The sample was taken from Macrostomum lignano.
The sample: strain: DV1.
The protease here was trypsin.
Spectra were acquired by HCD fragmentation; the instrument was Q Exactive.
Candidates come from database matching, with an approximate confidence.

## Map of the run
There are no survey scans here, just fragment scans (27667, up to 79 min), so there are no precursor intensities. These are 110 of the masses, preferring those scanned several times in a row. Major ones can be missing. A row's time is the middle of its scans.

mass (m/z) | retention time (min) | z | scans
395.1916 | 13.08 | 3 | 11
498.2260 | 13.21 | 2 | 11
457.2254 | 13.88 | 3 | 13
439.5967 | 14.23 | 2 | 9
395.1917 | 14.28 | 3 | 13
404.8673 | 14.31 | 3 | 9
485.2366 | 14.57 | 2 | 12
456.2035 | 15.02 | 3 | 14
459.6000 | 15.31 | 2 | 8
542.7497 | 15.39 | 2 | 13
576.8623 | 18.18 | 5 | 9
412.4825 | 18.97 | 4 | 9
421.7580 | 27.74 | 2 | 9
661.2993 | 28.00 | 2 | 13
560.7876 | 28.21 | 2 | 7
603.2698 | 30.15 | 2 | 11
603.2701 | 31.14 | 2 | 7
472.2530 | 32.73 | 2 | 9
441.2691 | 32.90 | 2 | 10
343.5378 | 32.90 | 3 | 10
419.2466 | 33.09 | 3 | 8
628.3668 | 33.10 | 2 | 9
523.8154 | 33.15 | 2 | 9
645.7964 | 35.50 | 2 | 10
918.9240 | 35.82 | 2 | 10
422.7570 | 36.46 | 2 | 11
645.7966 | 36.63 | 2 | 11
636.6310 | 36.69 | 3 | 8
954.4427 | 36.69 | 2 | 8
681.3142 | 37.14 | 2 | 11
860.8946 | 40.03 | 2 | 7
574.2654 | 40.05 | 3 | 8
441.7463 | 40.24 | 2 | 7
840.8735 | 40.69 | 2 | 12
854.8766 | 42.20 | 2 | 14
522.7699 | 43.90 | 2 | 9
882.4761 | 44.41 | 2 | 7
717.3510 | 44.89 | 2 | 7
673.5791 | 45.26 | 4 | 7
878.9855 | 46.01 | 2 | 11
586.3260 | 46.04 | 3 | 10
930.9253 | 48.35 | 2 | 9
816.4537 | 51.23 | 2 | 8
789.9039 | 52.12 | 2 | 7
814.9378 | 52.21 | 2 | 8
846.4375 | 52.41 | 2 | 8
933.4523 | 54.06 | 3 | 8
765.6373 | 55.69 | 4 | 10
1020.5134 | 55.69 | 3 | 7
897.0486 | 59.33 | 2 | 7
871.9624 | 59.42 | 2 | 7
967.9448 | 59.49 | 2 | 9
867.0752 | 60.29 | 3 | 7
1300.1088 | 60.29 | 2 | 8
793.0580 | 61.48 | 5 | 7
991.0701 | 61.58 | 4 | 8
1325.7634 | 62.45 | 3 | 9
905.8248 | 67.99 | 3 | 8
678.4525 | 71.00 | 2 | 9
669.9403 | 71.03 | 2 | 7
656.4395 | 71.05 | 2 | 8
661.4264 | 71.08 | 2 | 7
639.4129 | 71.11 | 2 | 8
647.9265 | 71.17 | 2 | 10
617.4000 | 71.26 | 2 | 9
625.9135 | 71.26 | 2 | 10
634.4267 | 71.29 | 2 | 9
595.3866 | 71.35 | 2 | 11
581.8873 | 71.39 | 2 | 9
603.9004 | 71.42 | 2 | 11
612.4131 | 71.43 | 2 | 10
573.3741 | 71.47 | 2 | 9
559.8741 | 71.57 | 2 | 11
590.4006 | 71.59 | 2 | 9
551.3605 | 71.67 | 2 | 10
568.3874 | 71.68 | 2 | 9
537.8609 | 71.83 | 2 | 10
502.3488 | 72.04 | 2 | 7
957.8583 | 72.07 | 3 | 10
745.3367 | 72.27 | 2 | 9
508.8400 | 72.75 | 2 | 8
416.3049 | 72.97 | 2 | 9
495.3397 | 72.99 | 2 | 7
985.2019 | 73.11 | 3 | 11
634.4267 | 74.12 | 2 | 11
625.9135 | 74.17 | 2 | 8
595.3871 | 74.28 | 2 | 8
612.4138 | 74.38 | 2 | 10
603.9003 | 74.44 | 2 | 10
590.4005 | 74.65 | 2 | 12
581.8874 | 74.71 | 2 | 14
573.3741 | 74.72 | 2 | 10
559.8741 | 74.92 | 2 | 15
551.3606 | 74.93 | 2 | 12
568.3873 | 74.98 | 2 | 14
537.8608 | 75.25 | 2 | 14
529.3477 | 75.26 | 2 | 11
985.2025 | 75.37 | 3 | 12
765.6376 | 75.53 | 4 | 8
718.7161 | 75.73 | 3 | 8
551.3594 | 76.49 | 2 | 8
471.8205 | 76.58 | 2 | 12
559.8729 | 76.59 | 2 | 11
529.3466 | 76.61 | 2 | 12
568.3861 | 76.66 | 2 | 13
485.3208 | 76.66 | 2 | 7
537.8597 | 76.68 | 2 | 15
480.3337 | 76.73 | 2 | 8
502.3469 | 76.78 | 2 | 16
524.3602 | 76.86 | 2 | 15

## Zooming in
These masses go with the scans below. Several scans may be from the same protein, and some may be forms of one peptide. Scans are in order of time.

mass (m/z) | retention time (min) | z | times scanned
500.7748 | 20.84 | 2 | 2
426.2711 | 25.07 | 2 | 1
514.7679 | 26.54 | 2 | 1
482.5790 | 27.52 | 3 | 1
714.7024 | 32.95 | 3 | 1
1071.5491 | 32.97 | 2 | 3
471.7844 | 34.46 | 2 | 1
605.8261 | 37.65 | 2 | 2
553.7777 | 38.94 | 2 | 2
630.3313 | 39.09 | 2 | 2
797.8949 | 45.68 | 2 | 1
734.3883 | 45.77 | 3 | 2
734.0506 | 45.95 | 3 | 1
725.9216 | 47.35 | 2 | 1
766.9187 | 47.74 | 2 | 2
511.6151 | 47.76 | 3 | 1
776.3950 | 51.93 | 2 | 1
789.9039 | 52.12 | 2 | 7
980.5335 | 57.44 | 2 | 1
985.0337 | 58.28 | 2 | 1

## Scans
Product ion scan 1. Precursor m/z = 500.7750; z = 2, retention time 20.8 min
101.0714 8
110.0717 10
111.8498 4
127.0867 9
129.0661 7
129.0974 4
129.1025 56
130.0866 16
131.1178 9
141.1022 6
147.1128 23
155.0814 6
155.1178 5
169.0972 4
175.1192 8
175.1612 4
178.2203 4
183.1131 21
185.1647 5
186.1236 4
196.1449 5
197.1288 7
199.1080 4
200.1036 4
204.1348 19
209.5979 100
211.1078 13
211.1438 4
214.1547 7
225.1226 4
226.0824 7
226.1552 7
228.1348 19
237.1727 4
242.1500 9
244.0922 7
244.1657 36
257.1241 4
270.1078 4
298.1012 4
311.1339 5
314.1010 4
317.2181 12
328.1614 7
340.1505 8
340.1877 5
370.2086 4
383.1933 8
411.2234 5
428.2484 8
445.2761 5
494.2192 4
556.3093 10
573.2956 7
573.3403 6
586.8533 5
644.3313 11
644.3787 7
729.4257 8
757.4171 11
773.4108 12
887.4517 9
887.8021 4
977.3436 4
Call: LNEAQQLGK (secure)
Source protein: alkaline phosphatase (A0A1I8I3W5)
Peak annotations:
mz,ion
147.1128,y1
204.1348,y2
317.2181,y3
445.2761,y4
573.3403,y5
644.3787,y6
773.4108,y7
887.4517,y8
228.1348,b2
129.1025,y1-H2O
130.0866,y1-NH3
186.1236,y2-H2O
428.2484,y4-NH3
556.3093,y5-NH3
211.1078,b2-NH3
340.1505,b3-NH3
328.1614,int. AQQ
370.2086,int. QQL
101.0714,Imm-Q

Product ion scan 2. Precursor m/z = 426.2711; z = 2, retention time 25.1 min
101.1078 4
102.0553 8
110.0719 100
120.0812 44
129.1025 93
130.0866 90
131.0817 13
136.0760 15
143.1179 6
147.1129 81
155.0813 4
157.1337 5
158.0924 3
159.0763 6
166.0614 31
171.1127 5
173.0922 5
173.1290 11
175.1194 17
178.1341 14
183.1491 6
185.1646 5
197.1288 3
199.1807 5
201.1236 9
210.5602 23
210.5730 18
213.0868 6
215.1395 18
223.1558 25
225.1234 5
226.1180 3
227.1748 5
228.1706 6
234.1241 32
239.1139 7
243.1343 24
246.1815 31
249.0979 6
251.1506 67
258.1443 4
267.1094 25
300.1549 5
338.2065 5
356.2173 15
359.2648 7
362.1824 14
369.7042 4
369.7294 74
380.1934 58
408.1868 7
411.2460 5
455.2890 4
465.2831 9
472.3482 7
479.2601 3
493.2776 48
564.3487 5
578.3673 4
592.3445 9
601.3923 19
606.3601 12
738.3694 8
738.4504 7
Call: LHELLVK (secure)
Source protein: Eukaryotic translation initiation factor 3 subunit F (A0A1I8H6C5)
Peak annotations:
mz,ion
147.1129,y1
246.1815,y2
359.2648,y3
472.3482,y4
601.3923,y5
738.4504,y6
369.7294,y6²⁺
251.1506,b2
380.1934,b3
493.2776,b4
606.3601,b5
129.1025,y1-H2O
130.0866,y1-NH3
228.1706,y2-H2O
362.1824,b3-H2O
223.1558,a2
465.2831,a4
578.3673,a5
199.1807,int. LL-CO
215.1395,int. EL-CO
225.1234,int. EL-H2O
227.1748,int. LL
239.1139,int. HE-CO
243.1343,int. EL
249.0979,int. HE-H2O
267.1094,int. HE
338.2065,int. ELL-H2O
356.2173,int. ELL
455.2890,int. ELLV
101.1078,Imm-K
102.0553,Imm-E
110.0719,Imm-H

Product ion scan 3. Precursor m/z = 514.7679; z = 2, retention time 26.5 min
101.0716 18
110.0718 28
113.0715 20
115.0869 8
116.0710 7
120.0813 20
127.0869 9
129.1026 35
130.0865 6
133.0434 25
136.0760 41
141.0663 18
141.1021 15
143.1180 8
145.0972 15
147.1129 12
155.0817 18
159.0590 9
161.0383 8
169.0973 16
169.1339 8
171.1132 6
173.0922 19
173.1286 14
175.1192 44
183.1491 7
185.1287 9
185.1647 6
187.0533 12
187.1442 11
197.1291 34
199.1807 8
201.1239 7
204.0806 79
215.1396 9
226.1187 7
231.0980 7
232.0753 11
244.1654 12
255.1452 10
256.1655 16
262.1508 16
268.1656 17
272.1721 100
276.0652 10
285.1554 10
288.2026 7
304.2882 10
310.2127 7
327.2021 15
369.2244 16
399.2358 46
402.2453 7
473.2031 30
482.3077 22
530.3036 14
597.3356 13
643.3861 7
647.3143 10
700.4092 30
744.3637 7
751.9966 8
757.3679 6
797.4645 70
Call: C[+57.0215]APGLQNIR (secure)
Source protein: eIF3a PCI domain-containing protein (BOX15_Mlig030854g1, A0A267G873)
Peak annotations:
mz,ion
175.1192,y1
288.2026,y2
402.2453,y3
530.3036,y4
643.3861,y5
700.4092,y6
797.4645,y7
399.2358,y7²⁺
232.0753,b2
133.0434,a1
204.0806,a2
226.1187,int. APG
268.1656,int. PGL
101.0716,Imm-Q

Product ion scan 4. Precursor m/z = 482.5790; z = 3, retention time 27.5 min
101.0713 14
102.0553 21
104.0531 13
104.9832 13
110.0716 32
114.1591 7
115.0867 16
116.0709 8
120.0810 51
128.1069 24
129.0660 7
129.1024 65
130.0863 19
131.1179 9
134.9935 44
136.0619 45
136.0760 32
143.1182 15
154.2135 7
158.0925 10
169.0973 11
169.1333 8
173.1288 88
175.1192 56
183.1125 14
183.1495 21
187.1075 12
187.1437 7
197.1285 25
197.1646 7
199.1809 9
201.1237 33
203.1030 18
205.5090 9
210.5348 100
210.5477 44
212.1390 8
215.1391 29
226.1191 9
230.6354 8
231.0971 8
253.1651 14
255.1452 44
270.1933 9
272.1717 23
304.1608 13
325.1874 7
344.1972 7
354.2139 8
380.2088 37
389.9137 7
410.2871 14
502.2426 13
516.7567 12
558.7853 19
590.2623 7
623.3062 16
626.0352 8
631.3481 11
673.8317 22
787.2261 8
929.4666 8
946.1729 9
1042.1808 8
Call: VTELEDVAERER (secure)
Source protein: Paramyosin (A0A1I8ISG5)
Peak annotations:
mz,ion
175.1192,y1
304.1608,y2
230.6354,y3²⁺
380.2088,y6²⁺
502.2426,y8²⁺
558.7853,y9²⁺
623.3062,y10²⁺
673.8317,y11²⁺
201.1237,b2
158.0925,y1-NH3
183.1125,b2-H2O
173.1288,a2
102.0553,Imm-E

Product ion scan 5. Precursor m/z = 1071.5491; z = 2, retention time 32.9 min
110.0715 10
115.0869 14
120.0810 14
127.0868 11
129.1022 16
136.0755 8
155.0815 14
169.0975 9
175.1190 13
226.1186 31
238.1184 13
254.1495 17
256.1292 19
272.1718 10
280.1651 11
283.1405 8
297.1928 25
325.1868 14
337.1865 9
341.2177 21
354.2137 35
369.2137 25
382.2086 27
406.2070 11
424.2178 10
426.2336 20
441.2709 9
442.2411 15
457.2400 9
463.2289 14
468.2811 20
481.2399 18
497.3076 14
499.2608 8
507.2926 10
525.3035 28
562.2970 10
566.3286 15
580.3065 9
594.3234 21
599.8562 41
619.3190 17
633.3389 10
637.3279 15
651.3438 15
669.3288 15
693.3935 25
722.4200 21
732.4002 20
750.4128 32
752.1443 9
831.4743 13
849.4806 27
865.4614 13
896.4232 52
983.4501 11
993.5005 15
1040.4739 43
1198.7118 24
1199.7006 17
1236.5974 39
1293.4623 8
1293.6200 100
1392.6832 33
Call: VGPAGPTGLVGPVGSP[+15.9949]GGP[+15.9949]GGP[+15.9949]GPR (favoured)
Source protein: Fibrillar collagen NC1 domain-containing protein (BOX15_Mlig004075g2, A0A267FRL5), if the peptide is right
Peak annotations:
mz,ion
175.1190,y1
272.1718,y2
442.2411,y4
499.2608,y5
669.3288,y7
896.4232,y10
983.4501,y11
1040.4739,y12
1236.5974,y14
1293.6200,y15
1392.6832,y16
993.5005,y23²⁺
254.1495,b3
325.1868,b4
382.2086,b5
580.3065,b7
637.3279,b8
750.4128,b9
849.4806,b10
562.2970,b7-H2O
619.3190,b8-H2O
732.4002,b9-H2O
831.4743,b10-H2O
129.1022,a2
297.1928,a4
354.2137,a5
722.4200,a9
127.0868,int. GP-CO
155.0815,int. GP
169.0975,int. PA
226.1186,int. GPA
238.1184,int. GPT-H2O
256.1292,int. GPT
283.1405,int. GPAG
369.2137,int. PTGL
424.2178,int. PAGPT
468.2811,int. PTGLV
481.2399,int. PAGPTG
525.3035,int. PTGLVG

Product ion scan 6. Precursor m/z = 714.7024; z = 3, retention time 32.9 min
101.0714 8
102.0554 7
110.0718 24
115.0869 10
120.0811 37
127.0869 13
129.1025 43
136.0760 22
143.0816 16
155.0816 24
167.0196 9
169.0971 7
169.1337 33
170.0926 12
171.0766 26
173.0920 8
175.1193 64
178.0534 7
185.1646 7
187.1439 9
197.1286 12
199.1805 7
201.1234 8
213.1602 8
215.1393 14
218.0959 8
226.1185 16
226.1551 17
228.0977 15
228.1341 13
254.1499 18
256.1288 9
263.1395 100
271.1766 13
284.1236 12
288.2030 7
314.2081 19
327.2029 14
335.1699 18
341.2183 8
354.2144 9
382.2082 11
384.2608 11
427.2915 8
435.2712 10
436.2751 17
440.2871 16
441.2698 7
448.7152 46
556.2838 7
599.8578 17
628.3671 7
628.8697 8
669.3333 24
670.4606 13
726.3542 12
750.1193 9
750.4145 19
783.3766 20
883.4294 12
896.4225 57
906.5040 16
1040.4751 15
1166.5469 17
Call: VGPAGPTGLVGPVGSP[+15.9949]GGP[+15.9949]GGP[+15.9949]GPR (outside chance)
Source protein: Fibrillar collagen NC1 domain-containing protein (BOX15_Mlig004075g2, A0A267FRL5), if the peptide is right
Peak annotations:
mz,ion
175.1193,y1
556.2838,y6
669.3333,y7
335.1699,y7²⁺
726.3542,y8
783.3766,y9
896.4225,y10
448.7152,y10²⁺
1040.4751,y12
254.1499,b3
382.2082,b5
750.4145,b9
906.5040,b11
129.1025,a2
226.1551,a3
354.2144,a5
226.1185,int. GPA
228.0977,int. P[+15.9949]GG
256.1288,int. GPT
327.2029,int. GLVG

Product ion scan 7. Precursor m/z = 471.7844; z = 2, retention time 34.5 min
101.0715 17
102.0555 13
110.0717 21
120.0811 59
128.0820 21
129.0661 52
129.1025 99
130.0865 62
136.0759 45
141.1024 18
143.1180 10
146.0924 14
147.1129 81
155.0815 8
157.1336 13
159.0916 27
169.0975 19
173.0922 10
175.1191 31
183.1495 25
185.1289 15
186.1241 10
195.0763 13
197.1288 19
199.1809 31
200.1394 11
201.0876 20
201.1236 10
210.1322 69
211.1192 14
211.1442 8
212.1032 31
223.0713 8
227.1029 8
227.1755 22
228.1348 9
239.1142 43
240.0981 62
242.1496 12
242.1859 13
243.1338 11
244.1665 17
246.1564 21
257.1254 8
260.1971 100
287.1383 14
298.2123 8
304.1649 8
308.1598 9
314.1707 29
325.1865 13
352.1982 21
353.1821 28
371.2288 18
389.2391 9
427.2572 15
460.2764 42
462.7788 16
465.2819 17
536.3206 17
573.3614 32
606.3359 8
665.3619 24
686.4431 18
Call: QQLLAELK (secure)
Source protein: Paramyosin (A0A1I8ISG5)
Peak annotations:
mz,ion
147.1129,y1
260.1971,y2
389.2391,y3
460.2764,y4
573.3614,y5
686.4431,y6
257.1254,b2
129.1025,y1-H2O
130.0865,y1-NH3
242.1859,y2-H2O
371.2288,y3-H2O
239.1142,b2-H2O
240.0981,b2-NH3
352.1982,b3-H2O
353.1821,b3-NH3
465.2819,b4-H2O
536.3206,b5-H2O
665.3619,b6-H2O
101.0715,a1
462.7788,p-H2O²⁺
298.2123,int. LLA
314.1707,int. LAE
427.2572,int. LLAE
102.0555,Imm-E

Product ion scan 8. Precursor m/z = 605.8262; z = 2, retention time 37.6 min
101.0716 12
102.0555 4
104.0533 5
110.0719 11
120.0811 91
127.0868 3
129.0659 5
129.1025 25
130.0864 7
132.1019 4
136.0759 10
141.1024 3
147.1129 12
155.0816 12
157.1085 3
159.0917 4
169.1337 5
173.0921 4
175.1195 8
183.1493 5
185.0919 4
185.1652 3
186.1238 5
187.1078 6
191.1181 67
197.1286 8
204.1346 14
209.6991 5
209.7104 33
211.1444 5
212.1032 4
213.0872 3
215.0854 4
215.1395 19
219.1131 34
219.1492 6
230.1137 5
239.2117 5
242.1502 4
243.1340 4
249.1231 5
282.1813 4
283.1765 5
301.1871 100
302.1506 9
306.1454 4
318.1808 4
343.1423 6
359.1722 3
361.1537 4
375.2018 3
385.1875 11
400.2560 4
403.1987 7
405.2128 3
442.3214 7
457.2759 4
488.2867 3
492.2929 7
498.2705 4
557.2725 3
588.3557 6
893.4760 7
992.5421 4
Call: AFVSTTFGVPGK (secure)
Source protein: Eukaryotic translation initiation factor 3 subunit F (A0A1I8H6C5)
Peak annotations:
mz,ion
147.1129,y1
204.1346,y2
301.1871,y3
400.2560,y4
457.2759,y5
893.4760,y9
992.5421,y10
219.1131,b2
318.1808,b3
405.2128,b4
129.1025,y1-H2O
130.0864,y1-NH3
186.1238,y2-H2O
187.1078,y2-NH3
283.1765,y3-H2O
191.1181,a2
127.0868,int. PG-CO
155.0816,int. PG
169.1337,int. VP-CO
197.1286,int. VP
249.1231,int. TF
306.1454,int. TFG
120.0811,Imm-F

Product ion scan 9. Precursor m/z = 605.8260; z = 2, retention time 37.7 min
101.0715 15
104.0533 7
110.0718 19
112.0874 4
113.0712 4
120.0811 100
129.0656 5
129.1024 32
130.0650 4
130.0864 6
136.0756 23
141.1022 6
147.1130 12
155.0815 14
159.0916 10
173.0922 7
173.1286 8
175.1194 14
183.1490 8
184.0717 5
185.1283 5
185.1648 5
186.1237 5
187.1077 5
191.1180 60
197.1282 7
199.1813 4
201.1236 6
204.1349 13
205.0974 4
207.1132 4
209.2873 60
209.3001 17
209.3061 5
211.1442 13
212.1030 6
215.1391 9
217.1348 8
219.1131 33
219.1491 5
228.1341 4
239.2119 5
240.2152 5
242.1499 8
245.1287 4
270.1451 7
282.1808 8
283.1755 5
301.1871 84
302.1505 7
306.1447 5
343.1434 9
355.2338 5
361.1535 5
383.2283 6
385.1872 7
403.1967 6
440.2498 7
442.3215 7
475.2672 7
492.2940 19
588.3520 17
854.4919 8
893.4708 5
Same precursor as scan 8 and at about the same time. The peaks in common include that scan's b2, y1, y2, y3 and y9.
Call: AFVSTTFGVPGK (probable)
Source protein: Eukaryotic translation initiation factor 3 subunit F (A0A1I8H6C5)
Peak annotations:
mz,ion
147.1130,y1
204.1349,y2
301.1871,y3
893.4708,y9
219.1131,b2
129.1024,y1-H2O
130.0864,y1-NH3
186.1237,y2-H2O
187.1077,y2-NH3
283.1755,y3-H2O
383.2283,y4-NH3
440.2498,y5-NH3
191.1180,a2
306.1447,int. TFG
120.0811,Imm-F

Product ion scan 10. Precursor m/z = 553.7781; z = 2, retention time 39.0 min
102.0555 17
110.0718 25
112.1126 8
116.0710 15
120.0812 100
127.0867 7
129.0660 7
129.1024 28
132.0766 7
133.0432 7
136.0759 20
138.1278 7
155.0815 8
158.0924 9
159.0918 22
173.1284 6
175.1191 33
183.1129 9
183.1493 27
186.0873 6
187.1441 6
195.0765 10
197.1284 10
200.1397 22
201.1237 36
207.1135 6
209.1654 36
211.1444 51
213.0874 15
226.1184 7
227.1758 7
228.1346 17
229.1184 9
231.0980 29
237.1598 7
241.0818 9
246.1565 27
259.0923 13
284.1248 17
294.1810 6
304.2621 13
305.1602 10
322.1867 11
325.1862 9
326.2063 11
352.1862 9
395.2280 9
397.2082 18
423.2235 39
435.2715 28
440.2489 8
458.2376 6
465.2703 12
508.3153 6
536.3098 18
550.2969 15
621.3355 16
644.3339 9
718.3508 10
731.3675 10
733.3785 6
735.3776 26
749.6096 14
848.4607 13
Call: DLFSSVPDAR (favoured)
Source protein: Uncharacterized protein (BOX15_Mlig005371g2, A0A267GHP6), if the peptide is right
Peak annotations:
mz,ion
175.1191,y1
246.1565,y2
458.2376,y4
644.3339,y6
731.3675,y7
229.1184,b2
158.0924,y1-NH3
201.1237,a2
284.1248,int. PDA
120.0812,Imm-F

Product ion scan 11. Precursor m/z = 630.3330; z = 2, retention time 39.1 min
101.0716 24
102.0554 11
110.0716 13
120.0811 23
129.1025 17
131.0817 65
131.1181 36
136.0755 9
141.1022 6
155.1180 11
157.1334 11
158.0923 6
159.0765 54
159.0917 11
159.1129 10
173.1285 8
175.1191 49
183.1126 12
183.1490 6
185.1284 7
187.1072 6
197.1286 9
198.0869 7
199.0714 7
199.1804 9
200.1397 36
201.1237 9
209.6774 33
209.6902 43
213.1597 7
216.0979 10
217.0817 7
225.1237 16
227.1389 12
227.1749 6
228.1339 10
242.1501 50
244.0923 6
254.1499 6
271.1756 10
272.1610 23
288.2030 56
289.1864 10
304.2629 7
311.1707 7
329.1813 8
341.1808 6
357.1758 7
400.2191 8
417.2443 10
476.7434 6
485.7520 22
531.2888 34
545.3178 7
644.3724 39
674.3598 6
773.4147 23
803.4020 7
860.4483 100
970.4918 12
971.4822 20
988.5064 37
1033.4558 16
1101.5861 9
Call: SALQSELNELR (secure)
Source protein: Paramyosin (A0A1I8ISG5)
Peak annotations:
mz,ion
175.1191,y1
288.2030,y2
417.2443,y3
531.2888,y4
644.3724,y5
773.4147,y6
860.4483,y7
988.5064,y8
1101.5861,y9
159.0765,b2
272.1610,b3
400.2191,b4
158.0923,y1-NH3
271.1756,y2-NH3
970.4918,y8-H2O
971.4822,y8-NH3
485.7520,y8-H2O²⁺
254.1499,b3-H2O
131.0817,a2
157.1334,int. AL-CO
185.1284,int. AL
198.0869,int. QS-H2O
199.0714,int. SE-H2O
200.1397,int. LN-CO
216.0979,int. QS
217.0817,int. SE
228.1339,int. LN
242.1501,int. LQ
244.0923,int. NE
311.1707,int. LQS-H2O
329.1813,int. LQS
357.1758,int. ELN
101.0716,Imm-Q
102.0554,Imm-E

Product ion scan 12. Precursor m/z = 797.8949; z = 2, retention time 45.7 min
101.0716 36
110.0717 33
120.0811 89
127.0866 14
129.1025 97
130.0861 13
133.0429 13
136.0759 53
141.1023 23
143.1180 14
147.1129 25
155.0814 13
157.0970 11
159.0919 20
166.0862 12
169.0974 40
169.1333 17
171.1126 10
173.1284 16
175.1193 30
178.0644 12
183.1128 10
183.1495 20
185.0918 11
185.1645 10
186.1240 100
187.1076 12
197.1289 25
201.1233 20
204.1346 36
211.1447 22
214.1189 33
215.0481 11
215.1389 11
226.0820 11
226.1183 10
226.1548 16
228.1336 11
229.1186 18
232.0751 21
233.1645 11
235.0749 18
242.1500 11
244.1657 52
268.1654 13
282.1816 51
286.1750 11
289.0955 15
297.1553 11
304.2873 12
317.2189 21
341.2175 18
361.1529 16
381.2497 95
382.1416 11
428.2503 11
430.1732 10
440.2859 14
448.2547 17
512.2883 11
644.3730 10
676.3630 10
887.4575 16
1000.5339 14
Compared with scan 1, the neutral mass is about 594.24 Da heavier. Shared peaks include scan 1's y1, y2, y3, y6 and y8.
Call: NVM[+15.9949]SFLNEAQQLGK (secure)
Source protein: alkaline phosphatase (A0A1I8I3W5)
Peak annotations:
mz,ion
147.1129,y1
204.1346,y2
317.2189,y3
644.3730,y6
887.4575,y8
1000.5339,y9
214.1189,b2
361.1529,b3
129.1025,y1-H2O
130.0861,y1-NH3
187.1076,y2-NH3
428.2503,y4-NH3
297.1553,b3-CH4SO
430.1732,b4-H2O
186.1240,a2
382.1416,int. M[+15.9949]SF
101.0716,Imm-Q
120.0811,Imm-F

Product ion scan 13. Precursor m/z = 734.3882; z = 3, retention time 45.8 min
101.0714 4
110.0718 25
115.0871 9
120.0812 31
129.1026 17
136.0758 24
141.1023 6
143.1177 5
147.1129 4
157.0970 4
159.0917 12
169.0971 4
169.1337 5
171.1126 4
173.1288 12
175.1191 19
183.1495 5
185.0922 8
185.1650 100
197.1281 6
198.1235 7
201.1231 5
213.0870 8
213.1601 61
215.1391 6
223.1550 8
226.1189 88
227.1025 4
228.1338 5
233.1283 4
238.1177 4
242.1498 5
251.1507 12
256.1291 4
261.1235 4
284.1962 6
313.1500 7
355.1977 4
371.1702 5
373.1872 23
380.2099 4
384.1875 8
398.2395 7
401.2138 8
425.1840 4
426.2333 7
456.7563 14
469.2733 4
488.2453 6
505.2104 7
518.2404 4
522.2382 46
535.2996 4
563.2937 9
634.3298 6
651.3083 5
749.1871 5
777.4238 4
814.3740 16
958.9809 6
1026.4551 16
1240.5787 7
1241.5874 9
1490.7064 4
Call: IVAPSAGIHITLPDYYSPER picked at isotope +2 (secure)
Source protein: Glycerol-3-phosphate dehydrogenase (BOX15_Mlig027259g2, A0A267GPT4)
Peak annotations:
mz,ion
175.1191,y1
401.2138,y3
488.2453,y4
651.3083,y5
814.3740,y6
1026.4551,y8
1240.5787,y10
1490.7064,y12
213.1601,b2
284.1962,b3
384.1875,y3-NH3
505.2104,y8-NH3²⁺
185.1650,a2
141.1023,int. AP-CO
143.1177,int. VA-CO
157.0970,int. PS-CO
169.0971,int. AP
171.1126,int. VA
185.0922,int. PS
197.1281,int. IT-H2O
213.0870,int. PD
215.1391,int. IT
223.1550,int. IH-CO
227.1025,int. PE
238.1177,int. APS-H2O
242.1498,int. AGI
251.1507,int. IH
256.1291,int. APS
313.1500,int. PSAG
355.1977,int. VAPS
426.2333,int. PSAGI
563.2937,int. PSAGIH
110.0718,Imm-H
136.0758,Imm-Y
1241.5874,y10 13C

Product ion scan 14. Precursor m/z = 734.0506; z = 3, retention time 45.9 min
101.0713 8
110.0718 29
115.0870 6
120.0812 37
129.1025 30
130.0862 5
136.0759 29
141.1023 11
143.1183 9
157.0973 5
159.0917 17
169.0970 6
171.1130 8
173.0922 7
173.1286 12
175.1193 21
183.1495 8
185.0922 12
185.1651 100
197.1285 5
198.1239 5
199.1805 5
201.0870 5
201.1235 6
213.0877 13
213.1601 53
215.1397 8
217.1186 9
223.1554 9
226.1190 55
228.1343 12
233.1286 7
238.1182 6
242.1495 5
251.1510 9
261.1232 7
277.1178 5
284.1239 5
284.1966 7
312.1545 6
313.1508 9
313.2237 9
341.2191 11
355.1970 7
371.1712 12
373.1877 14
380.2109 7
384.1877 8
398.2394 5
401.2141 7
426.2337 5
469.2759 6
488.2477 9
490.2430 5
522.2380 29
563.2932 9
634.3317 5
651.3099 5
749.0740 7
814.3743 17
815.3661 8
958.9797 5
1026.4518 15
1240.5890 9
Call: IVAPSAGIHITLPDYYSPER picked at isotope +1 (probable)
Source protein: Glycerol-3-phosphate dehydrogenase (BOX15_Mlig027259g2, A0A267GPT4)
Peak annotations:
mz,ion
175.1193,y1
401.2141,y3
488.2477,y4
651.3099,y5
814.3743,y6
1026.4518,y8
1240.5890,y10
213.1601,b2
284.1966,b3
384.1877,y3-NH3
185.1651,a2
242.1495,int. AGI
313.1508,int. PSAG
355.1970,int. VAPS
426.2337,int. PSAGI
563.2932,int. PSAGIH
110.0718,Imm-H
136.0759,Imm-Y

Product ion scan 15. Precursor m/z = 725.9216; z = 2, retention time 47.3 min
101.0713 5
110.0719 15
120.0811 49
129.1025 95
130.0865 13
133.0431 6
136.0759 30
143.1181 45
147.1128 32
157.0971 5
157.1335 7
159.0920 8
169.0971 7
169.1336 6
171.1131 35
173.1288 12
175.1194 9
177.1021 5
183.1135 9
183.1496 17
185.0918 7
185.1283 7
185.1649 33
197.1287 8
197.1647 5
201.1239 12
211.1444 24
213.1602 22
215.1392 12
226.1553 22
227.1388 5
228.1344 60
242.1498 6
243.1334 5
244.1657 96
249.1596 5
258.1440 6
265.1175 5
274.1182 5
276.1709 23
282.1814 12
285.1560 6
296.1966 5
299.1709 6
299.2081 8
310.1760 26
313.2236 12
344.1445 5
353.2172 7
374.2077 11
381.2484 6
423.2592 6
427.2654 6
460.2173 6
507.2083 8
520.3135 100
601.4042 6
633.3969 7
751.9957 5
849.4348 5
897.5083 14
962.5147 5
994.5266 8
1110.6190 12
Call: VAGLGGVTYIPLYK (secure)
Source protein: NADH dehydrogenase [ubiquinone] 1 alpha subcomplex subunit 9, mitochondrial (BOX15_Mlig026885g4, A0A267G502)
Peak annotations:
mz,ion
147.1128,y1
310.1760,y2
423.2592,y3
520.3135,y4
633.3969,y5
897.5083,y7
1110.6190,y10
171.1131,b2
228.1344,b3
129.1025,y1-H2O
130.0865,y1-NH3
143.1181,a2
242.1498,int. AGL
258.1440,int. GVT
285.1560,int. GLGG
299.1709,int. AGLG
374.2077,int. YIP
136.0759,Imm-Y
Likely also present: IVFKLYDDLVPK (2+), giving b2 213.1602, y2 244.1657, b5 601.4042, y7 849.4348, y8 962.5147, b8 994.5266

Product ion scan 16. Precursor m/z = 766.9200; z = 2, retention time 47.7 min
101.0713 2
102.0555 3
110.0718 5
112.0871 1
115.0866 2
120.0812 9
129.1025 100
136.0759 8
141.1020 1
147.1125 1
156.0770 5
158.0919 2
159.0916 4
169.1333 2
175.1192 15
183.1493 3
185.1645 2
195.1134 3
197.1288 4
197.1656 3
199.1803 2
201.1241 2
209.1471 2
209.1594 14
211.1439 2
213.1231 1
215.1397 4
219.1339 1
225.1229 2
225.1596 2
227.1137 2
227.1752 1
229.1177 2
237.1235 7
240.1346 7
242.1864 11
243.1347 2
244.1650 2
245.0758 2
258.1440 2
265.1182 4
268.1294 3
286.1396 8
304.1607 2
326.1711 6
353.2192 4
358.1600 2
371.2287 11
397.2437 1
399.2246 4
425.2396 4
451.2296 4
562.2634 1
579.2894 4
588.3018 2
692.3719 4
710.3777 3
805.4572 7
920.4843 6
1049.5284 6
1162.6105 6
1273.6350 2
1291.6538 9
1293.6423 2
Call: IKELEDLLQFER (secure)
Source protein: Paramyosin (A0A1I8ISG5)
Peak annotations:
mz,ion
175.1192,y1
304.1607,y2
451.2296,y3
579.2894,y4
692.3719,y5
805.4572,y6
920.4843,y7
1049.5284,y8
1162.6105,y9
1291.6538,y10
710.3777,y11²⁺
242.1864,b2
371.2287,b3
158.0919,y1-NH3
562.2634,y4-NH3
1273.6350,y10-H2O
225.1596,b2-NH3
353.2192,b3-H2O
358.1600,int. LED
101.0713,Imm-Q
102.0555,Imm-E
112.0871,Imm-R-NH3
120.0812,Imm-F

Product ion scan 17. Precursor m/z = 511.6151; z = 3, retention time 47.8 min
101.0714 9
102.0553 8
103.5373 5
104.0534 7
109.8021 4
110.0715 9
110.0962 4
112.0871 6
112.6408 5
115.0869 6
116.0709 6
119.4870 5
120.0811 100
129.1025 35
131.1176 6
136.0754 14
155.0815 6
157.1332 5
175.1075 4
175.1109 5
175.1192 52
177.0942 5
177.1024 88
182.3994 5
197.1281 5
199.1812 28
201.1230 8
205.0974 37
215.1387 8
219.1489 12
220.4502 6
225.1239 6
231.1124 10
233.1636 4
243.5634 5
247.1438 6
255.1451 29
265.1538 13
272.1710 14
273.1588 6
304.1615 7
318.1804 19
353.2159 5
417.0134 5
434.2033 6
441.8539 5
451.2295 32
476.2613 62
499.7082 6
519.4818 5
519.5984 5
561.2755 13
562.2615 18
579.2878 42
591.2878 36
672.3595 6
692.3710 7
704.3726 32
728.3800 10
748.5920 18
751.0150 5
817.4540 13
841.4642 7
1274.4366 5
The same neutral mass as scan 16, in a different charge state and at about the same time. Recurring here: that scan's y1, y2, y3, y4 and y5.
Call: IKELEDLLQFER (secure)
Source protein: Paramyosin (A0A1I8ISG5)
Peak annotations:
mz,ion
175.1192,y1
304.1615,y2
451.2295,y3
579.2878,y4
692.3710,y5
728.3800,b6
841.4642,b7
434.2033,y3-NH3
561.2755,y4-H2O
562.2615,y4-NH3
353.2159,b3-H2O
101.0714,Imm-Q
102.0553,Imm-E
112.0871,Imm-R-NH3
120.0811,Imm-F

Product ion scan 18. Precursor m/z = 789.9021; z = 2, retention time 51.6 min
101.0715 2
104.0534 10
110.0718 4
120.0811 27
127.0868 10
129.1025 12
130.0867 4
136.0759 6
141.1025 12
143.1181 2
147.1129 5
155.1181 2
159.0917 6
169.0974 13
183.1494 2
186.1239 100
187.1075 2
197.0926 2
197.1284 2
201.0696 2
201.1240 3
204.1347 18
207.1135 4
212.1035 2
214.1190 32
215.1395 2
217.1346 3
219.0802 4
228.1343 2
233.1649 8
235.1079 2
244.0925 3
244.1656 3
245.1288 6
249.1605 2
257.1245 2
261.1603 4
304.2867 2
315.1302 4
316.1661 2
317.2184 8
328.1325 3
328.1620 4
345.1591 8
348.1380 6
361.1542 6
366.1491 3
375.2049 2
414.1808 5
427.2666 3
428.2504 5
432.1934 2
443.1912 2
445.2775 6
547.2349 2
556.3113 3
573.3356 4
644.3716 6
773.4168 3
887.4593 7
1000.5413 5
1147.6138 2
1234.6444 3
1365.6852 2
Relative to scan 12, the neutral mass is about 15.99 Da lighter. Recurring here: scan 12's b2, y1, y2, y3, y6, y8 and y9. Shifted by that mass: that scan's b3 to 345.1591.
Call: NVMSFLNEAQQLGK (secure)
Source protein: alkaline phosphatase (A0A1I8I3W5)
Peak annotations:
mz,ion
147.1129,y1
204.1347,y2
317.2184,y3
445.2775,y4
573.3356,y5
644.3716,y6
773.4168,y7
887.4593,y8
1000.5413,y9
1147.6138,y10
1234.6444,y11
1365.6852,y12
214.1190,b2
345.1591,b3
432.1934,b4
129.1025,y1-H2O
130.0867,y1-NH3
187.1075,y2-NH3
427.2666,y4-H2O
428.2504,y4-NH3
556.3113,y5-NH3
197.0926,b2-NH3
328.1325,b3-NH3
414.1808,b4-H2O
186.1239,a2
201.0696,int. MS-H2O
207.1135,int. SF-CO
219.0802,int. MS
228.1343,int. LN
233.1649,int. FL-CO
235.1079,int. SF
244.0925,int. NE
257.1245,int. QQ
261.1603,int. FL
315.1302,int. NEA
328.1620,int. AQQ
348.1380,int. MSF-H2O
366.1491,int. MSF
375.2049,int. FLN
443.1912,int. NEAQ
101.0715,Imm-Q
104.0534,Imm-M
120.0811,Imm-F

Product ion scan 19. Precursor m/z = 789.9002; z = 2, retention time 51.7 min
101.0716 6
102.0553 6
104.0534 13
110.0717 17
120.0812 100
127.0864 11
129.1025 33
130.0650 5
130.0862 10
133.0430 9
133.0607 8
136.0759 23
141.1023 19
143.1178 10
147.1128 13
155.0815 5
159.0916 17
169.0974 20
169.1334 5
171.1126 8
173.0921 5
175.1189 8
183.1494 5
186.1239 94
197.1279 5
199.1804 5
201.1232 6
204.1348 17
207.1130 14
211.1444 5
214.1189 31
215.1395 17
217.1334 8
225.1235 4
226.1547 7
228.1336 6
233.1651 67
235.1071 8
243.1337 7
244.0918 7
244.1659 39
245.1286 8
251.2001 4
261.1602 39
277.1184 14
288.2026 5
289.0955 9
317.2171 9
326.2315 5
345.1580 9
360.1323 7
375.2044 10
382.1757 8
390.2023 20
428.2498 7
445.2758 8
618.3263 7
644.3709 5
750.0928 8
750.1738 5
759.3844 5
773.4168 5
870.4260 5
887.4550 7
The same precursor as scan 18 and at about the same time. Recurring here: scan 18's b3, y1, y2, y3, y4, y6, y7 and y8.
Call: NVMSFLNEAQQLGK (secure)
Source protein: alkaline phosphatase (A0A1I8I3W5)
Peak annotations:
mz,ion
147.1128,y1
204.1348,y2
317.2171,y3
445.2758,y4
644.3709,y6
773.4168,y7
887.4550,y8
214.1189,b2
345.1580,b3
129.1025,y1-H2O
130.0862,y1-NH3
428.2498,y4-NH3
870.4260,y8-NH3
186.1239,a2
375.2044,int. FLN
101.0716,Imm-Q
102.0553,Imm-E
104.0534,Imm-M
120.0812,Imm-F

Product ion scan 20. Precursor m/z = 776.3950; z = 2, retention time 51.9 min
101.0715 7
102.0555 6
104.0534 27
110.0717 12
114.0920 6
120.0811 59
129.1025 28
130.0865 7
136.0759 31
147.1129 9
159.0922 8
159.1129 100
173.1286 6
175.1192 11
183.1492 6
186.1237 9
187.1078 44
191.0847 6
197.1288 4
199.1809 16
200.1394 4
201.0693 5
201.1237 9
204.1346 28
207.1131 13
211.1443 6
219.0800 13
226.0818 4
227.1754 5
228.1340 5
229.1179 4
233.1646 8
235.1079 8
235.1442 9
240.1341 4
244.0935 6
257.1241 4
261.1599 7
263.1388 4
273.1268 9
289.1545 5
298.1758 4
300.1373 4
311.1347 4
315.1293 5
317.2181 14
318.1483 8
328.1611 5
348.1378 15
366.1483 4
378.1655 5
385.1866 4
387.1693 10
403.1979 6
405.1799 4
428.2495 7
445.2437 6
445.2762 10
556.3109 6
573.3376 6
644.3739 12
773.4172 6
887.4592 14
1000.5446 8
Relative to scan 1, this peptide measures about 551.24 Da heavier. Shared peaks include scan 1's y1, y2, y3, y4, y5, y6, y7 and y8.
Call: SVMSFLNEAQQLGK (secure)
Source protein: alkaline phosphatase (A0A1I8I3W5)
Peak annotations:
mz,ion
147.1129,y1
204.1346,y2
317.2181,y3
445.2762,y4
573.3376,y5
644.3739,y6
773.4172,y7
887.4592,y8
1000.5446,y9
187.1078,b2
318.1483,b3
405.1799,b4
129.1025,y1-H2O
130.0865,y1-NH3
186.1237,y2-H2O
428.2495,y4-NH3
556.3109,y5-NH3
300.1373,b3-H2O
387.1693,b4-H2O
159.1129,a2
191.0847,int. MS-CO
200.1394,int. LN-CO
201.0693,int. MS-H2O
207.1131,int. SF-CO
219.0800,int. MS
226.0818,int. NE-H2O
228.1340,int. LN
233.1646,int. FL-CO
235.1079,int. SF
244.0935,int. NE
257.1241,int. QQ
261.1599,int. FL
315.1293,int. NEA
328.1611,int. AQQ
348.1378,int. MSF-H2O
366.1483,int. MSF
101.0715,Imm-Q
102.0555,Imm-E
104.0534,Imm-M
120.0811,Imm-F

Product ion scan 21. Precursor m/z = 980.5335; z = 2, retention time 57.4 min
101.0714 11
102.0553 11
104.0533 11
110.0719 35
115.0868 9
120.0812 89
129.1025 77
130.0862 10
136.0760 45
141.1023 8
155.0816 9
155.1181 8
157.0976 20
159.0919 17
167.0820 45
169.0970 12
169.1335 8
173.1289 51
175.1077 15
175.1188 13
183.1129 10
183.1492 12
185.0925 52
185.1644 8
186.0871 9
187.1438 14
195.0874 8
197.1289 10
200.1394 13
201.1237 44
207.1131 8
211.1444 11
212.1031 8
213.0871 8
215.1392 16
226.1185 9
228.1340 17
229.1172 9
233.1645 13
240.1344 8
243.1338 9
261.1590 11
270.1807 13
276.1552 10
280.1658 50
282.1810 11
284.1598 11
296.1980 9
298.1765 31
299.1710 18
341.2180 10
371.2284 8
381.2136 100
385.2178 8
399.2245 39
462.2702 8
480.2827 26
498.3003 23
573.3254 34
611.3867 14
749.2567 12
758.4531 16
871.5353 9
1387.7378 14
Call: AKNAILFLGDGMGVPSITVG (probable)
Source protein: alkaline phosphatase (A0A1I8I3W5)
Peak annotations:
mz,ion
175.1077,y2
276.1552,y3
573.3254,y6
200.1394,b2
385.2178,b4
498.3003,b5
611.3867,b6
758.4531,b7
871.5353,b8
1387.7378,b14
157.0976,y2-H2O
371.2284,y4-H2O
183.1129,b2-NH3
280.1658,int. PSI-H2O
284.1598,int. VPS
298.1765,int. PSI
299.1710,int. NAI
399.2245,int. PSIT
104.0533,Imm-M
120.0812,Imm-F

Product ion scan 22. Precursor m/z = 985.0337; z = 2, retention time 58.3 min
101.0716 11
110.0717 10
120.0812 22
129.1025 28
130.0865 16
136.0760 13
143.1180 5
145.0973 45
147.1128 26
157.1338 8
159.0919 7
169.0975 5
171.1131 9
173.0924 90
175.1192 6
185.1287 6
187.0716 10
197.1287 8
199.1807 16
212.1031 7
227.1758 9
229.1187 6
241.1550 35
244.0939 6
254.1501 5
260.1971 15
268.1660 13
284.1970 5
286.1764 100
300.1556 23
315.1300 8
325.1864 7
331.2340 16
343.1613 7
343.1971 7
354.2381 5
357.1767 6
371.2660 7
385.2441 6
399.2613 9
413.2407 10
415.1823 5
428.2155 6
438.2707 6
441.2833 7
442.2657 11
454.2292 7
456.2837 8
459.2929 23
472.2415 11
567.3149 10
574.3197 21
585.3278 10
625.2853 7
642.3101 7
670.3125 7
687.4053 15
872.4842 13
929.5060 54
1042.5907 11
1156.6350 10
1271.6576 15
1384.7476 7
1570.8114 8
Call: TALLGELDNLGGQLDQAIK (secure)
Source protein: Paramyosin (A0A1I8ISG5)
Peak annotations:
mz,ion
147.1128,y1
260.1971,y2
331.2340,y3
459.2929,y4
574.3197,y5
687.4053,y6
872.4842,y8
929.5060,y9
1042.5907,y10
1156.6350,y11
1271.6576,y12
1384.7476,y13
1570.8114,y15
173.0924,b2
286.1764,b3
399.2613,b4
456.2837,b5
585.3278,b6
129.1025,y1-H2O
130.0865,y1-NH3
441.2833,y4-H2O
442.2657,y4-NH3
268.1660,b3-H2O
438.2707,b5-H2O
567.3149,b6-H2O
145.0973,a2
371.2660,a4
143.1180,int. LG-CO
157.1338,int. AL-CO
171.1131,int. LG
185.1287,int. AL
187.0716,int. GE
199.1807,int. LL-CO
227.1758,int. LL
229.1187,int. LD
244.0939,int. DQ
284.1970,int. LLG
300.1556,int. LGE
315.1300,int. DQA
343.1613,int. LDN
357.1767,int. QLD
413.2407,int. LLGE
415.1823,int. GELD
428.2155,int. LDQA
101.0716,Imm-Q

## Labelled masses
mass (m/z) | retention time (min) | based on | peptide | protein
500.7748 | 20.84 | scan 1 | LNEAQQLGK | alkaline phosphatase (A0A1I8I3W5)
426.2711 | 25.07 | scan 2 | LHELLVK | Eukaryotic translation initiation factor 3 subunit F (A0A1I8H6C5)
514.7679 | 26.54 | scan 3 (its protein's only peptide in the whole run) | C[+57.0215]APGLQNIR | eIF3a PCI domain-containing protein (A0A267G873) (rests on one peptide)
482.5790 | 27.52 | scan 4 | VTELEDVAERER | Paramyosin (A0A1I8ISG5)
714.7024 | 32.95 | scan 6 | VGPAGPTGLVGPVGSP[+15.9949]GGP[+15.9949]GGP[+15.9949]GPR (only a guess) | Fibrillar collagen NC1 domain-containing protein (A0A267FRL5), if the peptide is right
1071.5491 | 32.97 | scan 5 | VGPAGPTGLVGPVGSP[+15.9949]GGP[+15.9949]GGP[+15.9949]GPR (uncertain) | Fibrillar collagen NC1 domain-containing protein (A0A267FRL5), if the peptide is right
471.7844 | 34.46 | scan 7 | QQLLAELK | Paramyosin (A0A1I8ISG5)
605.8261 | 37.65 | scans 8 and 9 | AFVSTTFGVPGK | Eukaryotic translation initiation factor 3 subunit F (A0A1I8H6C5)
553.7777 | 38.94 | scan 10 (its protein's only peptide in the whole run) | DLFSSVPDAR (uncertain) | Uncharacterized protein (A0A267GHP6), if the peptide is right (rests on one peptide)
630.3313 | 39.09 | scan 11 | SALQSELNELR | Paramyosin (A0A1I8ISG5)
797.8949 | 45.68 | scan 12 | NVM[+15.9949]SFLNEAQQLGK | alkaline phosphatase (A0A1I8I3W5)
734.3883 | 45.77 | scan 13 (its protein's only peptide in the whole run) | IVAPSAGIHITLPDYYSPER picked at isotope +2 | Glycerol-3-phosphate dehydrogenase (A0A267GPT4) (rests on one peptide)
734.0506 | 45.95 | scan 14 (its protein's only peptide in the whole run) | IVAPSAGIHITLPDYYSPER picked at isotope +1 | Glycerol-3-phosphate dehydrogenase (A0A267GPT4) (rests on one peptide)
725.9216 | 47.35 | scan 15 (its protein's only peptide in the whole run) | VAGLGGVTYIPLYK | NADH dehydrogenase [ubiquinone] 1 alpha subcomplex subunit 9, mitochondrial (A0A267G502) (rests on one peptide)
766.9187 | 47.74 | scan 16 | IKELEDLLQFER | Paramyosin (A0A1I8ISG5)
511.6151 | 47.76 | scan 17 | IKELEDLLQFER | Paramyosin (A0A1I8ISG5)
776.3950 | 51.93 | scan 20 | SVMSFLNEAQQLGK | alkaline phosphatase (A0A1I8I3W5)
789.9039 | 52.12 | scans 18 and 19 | NVMSFLNEAQQLGK | alkaline phosphatase (A0A1I8I3W5)
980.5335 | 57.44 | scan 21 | AKNAILFLGDGMGVPSITVG | alkaline phosphatase (A0A1I8I3W5)
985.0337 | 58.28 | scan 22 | TALLGELDNLGGQLDQAIK | Paramyosin (A0A1I8ISG5)

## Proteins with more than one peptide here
- Scans 1, 12, 18, 19, 20 and 21: 4 peptides of alkaline phosphatase (A0A1I8I3W5). These scans cover residues 63-82, 159-172 and 654-667 of its 1052 residues.
- Scans 2, 8 and 9: 2 peptides of Eukaryotic translation initiation factor 3 subunit F (A0A1I8H6C5). These scans cover residues 346-357 and 536-542 of its 3785 residues.
- Scans 4, 7, 11, 16, 17 and 22: 5 peptides of Paramyosin (A0A1I8ISG5). These scans cover residues 1016-1027, 1123-1141, 1298-1309, 1320-1327 and 1581-1591 of its 1858 residues.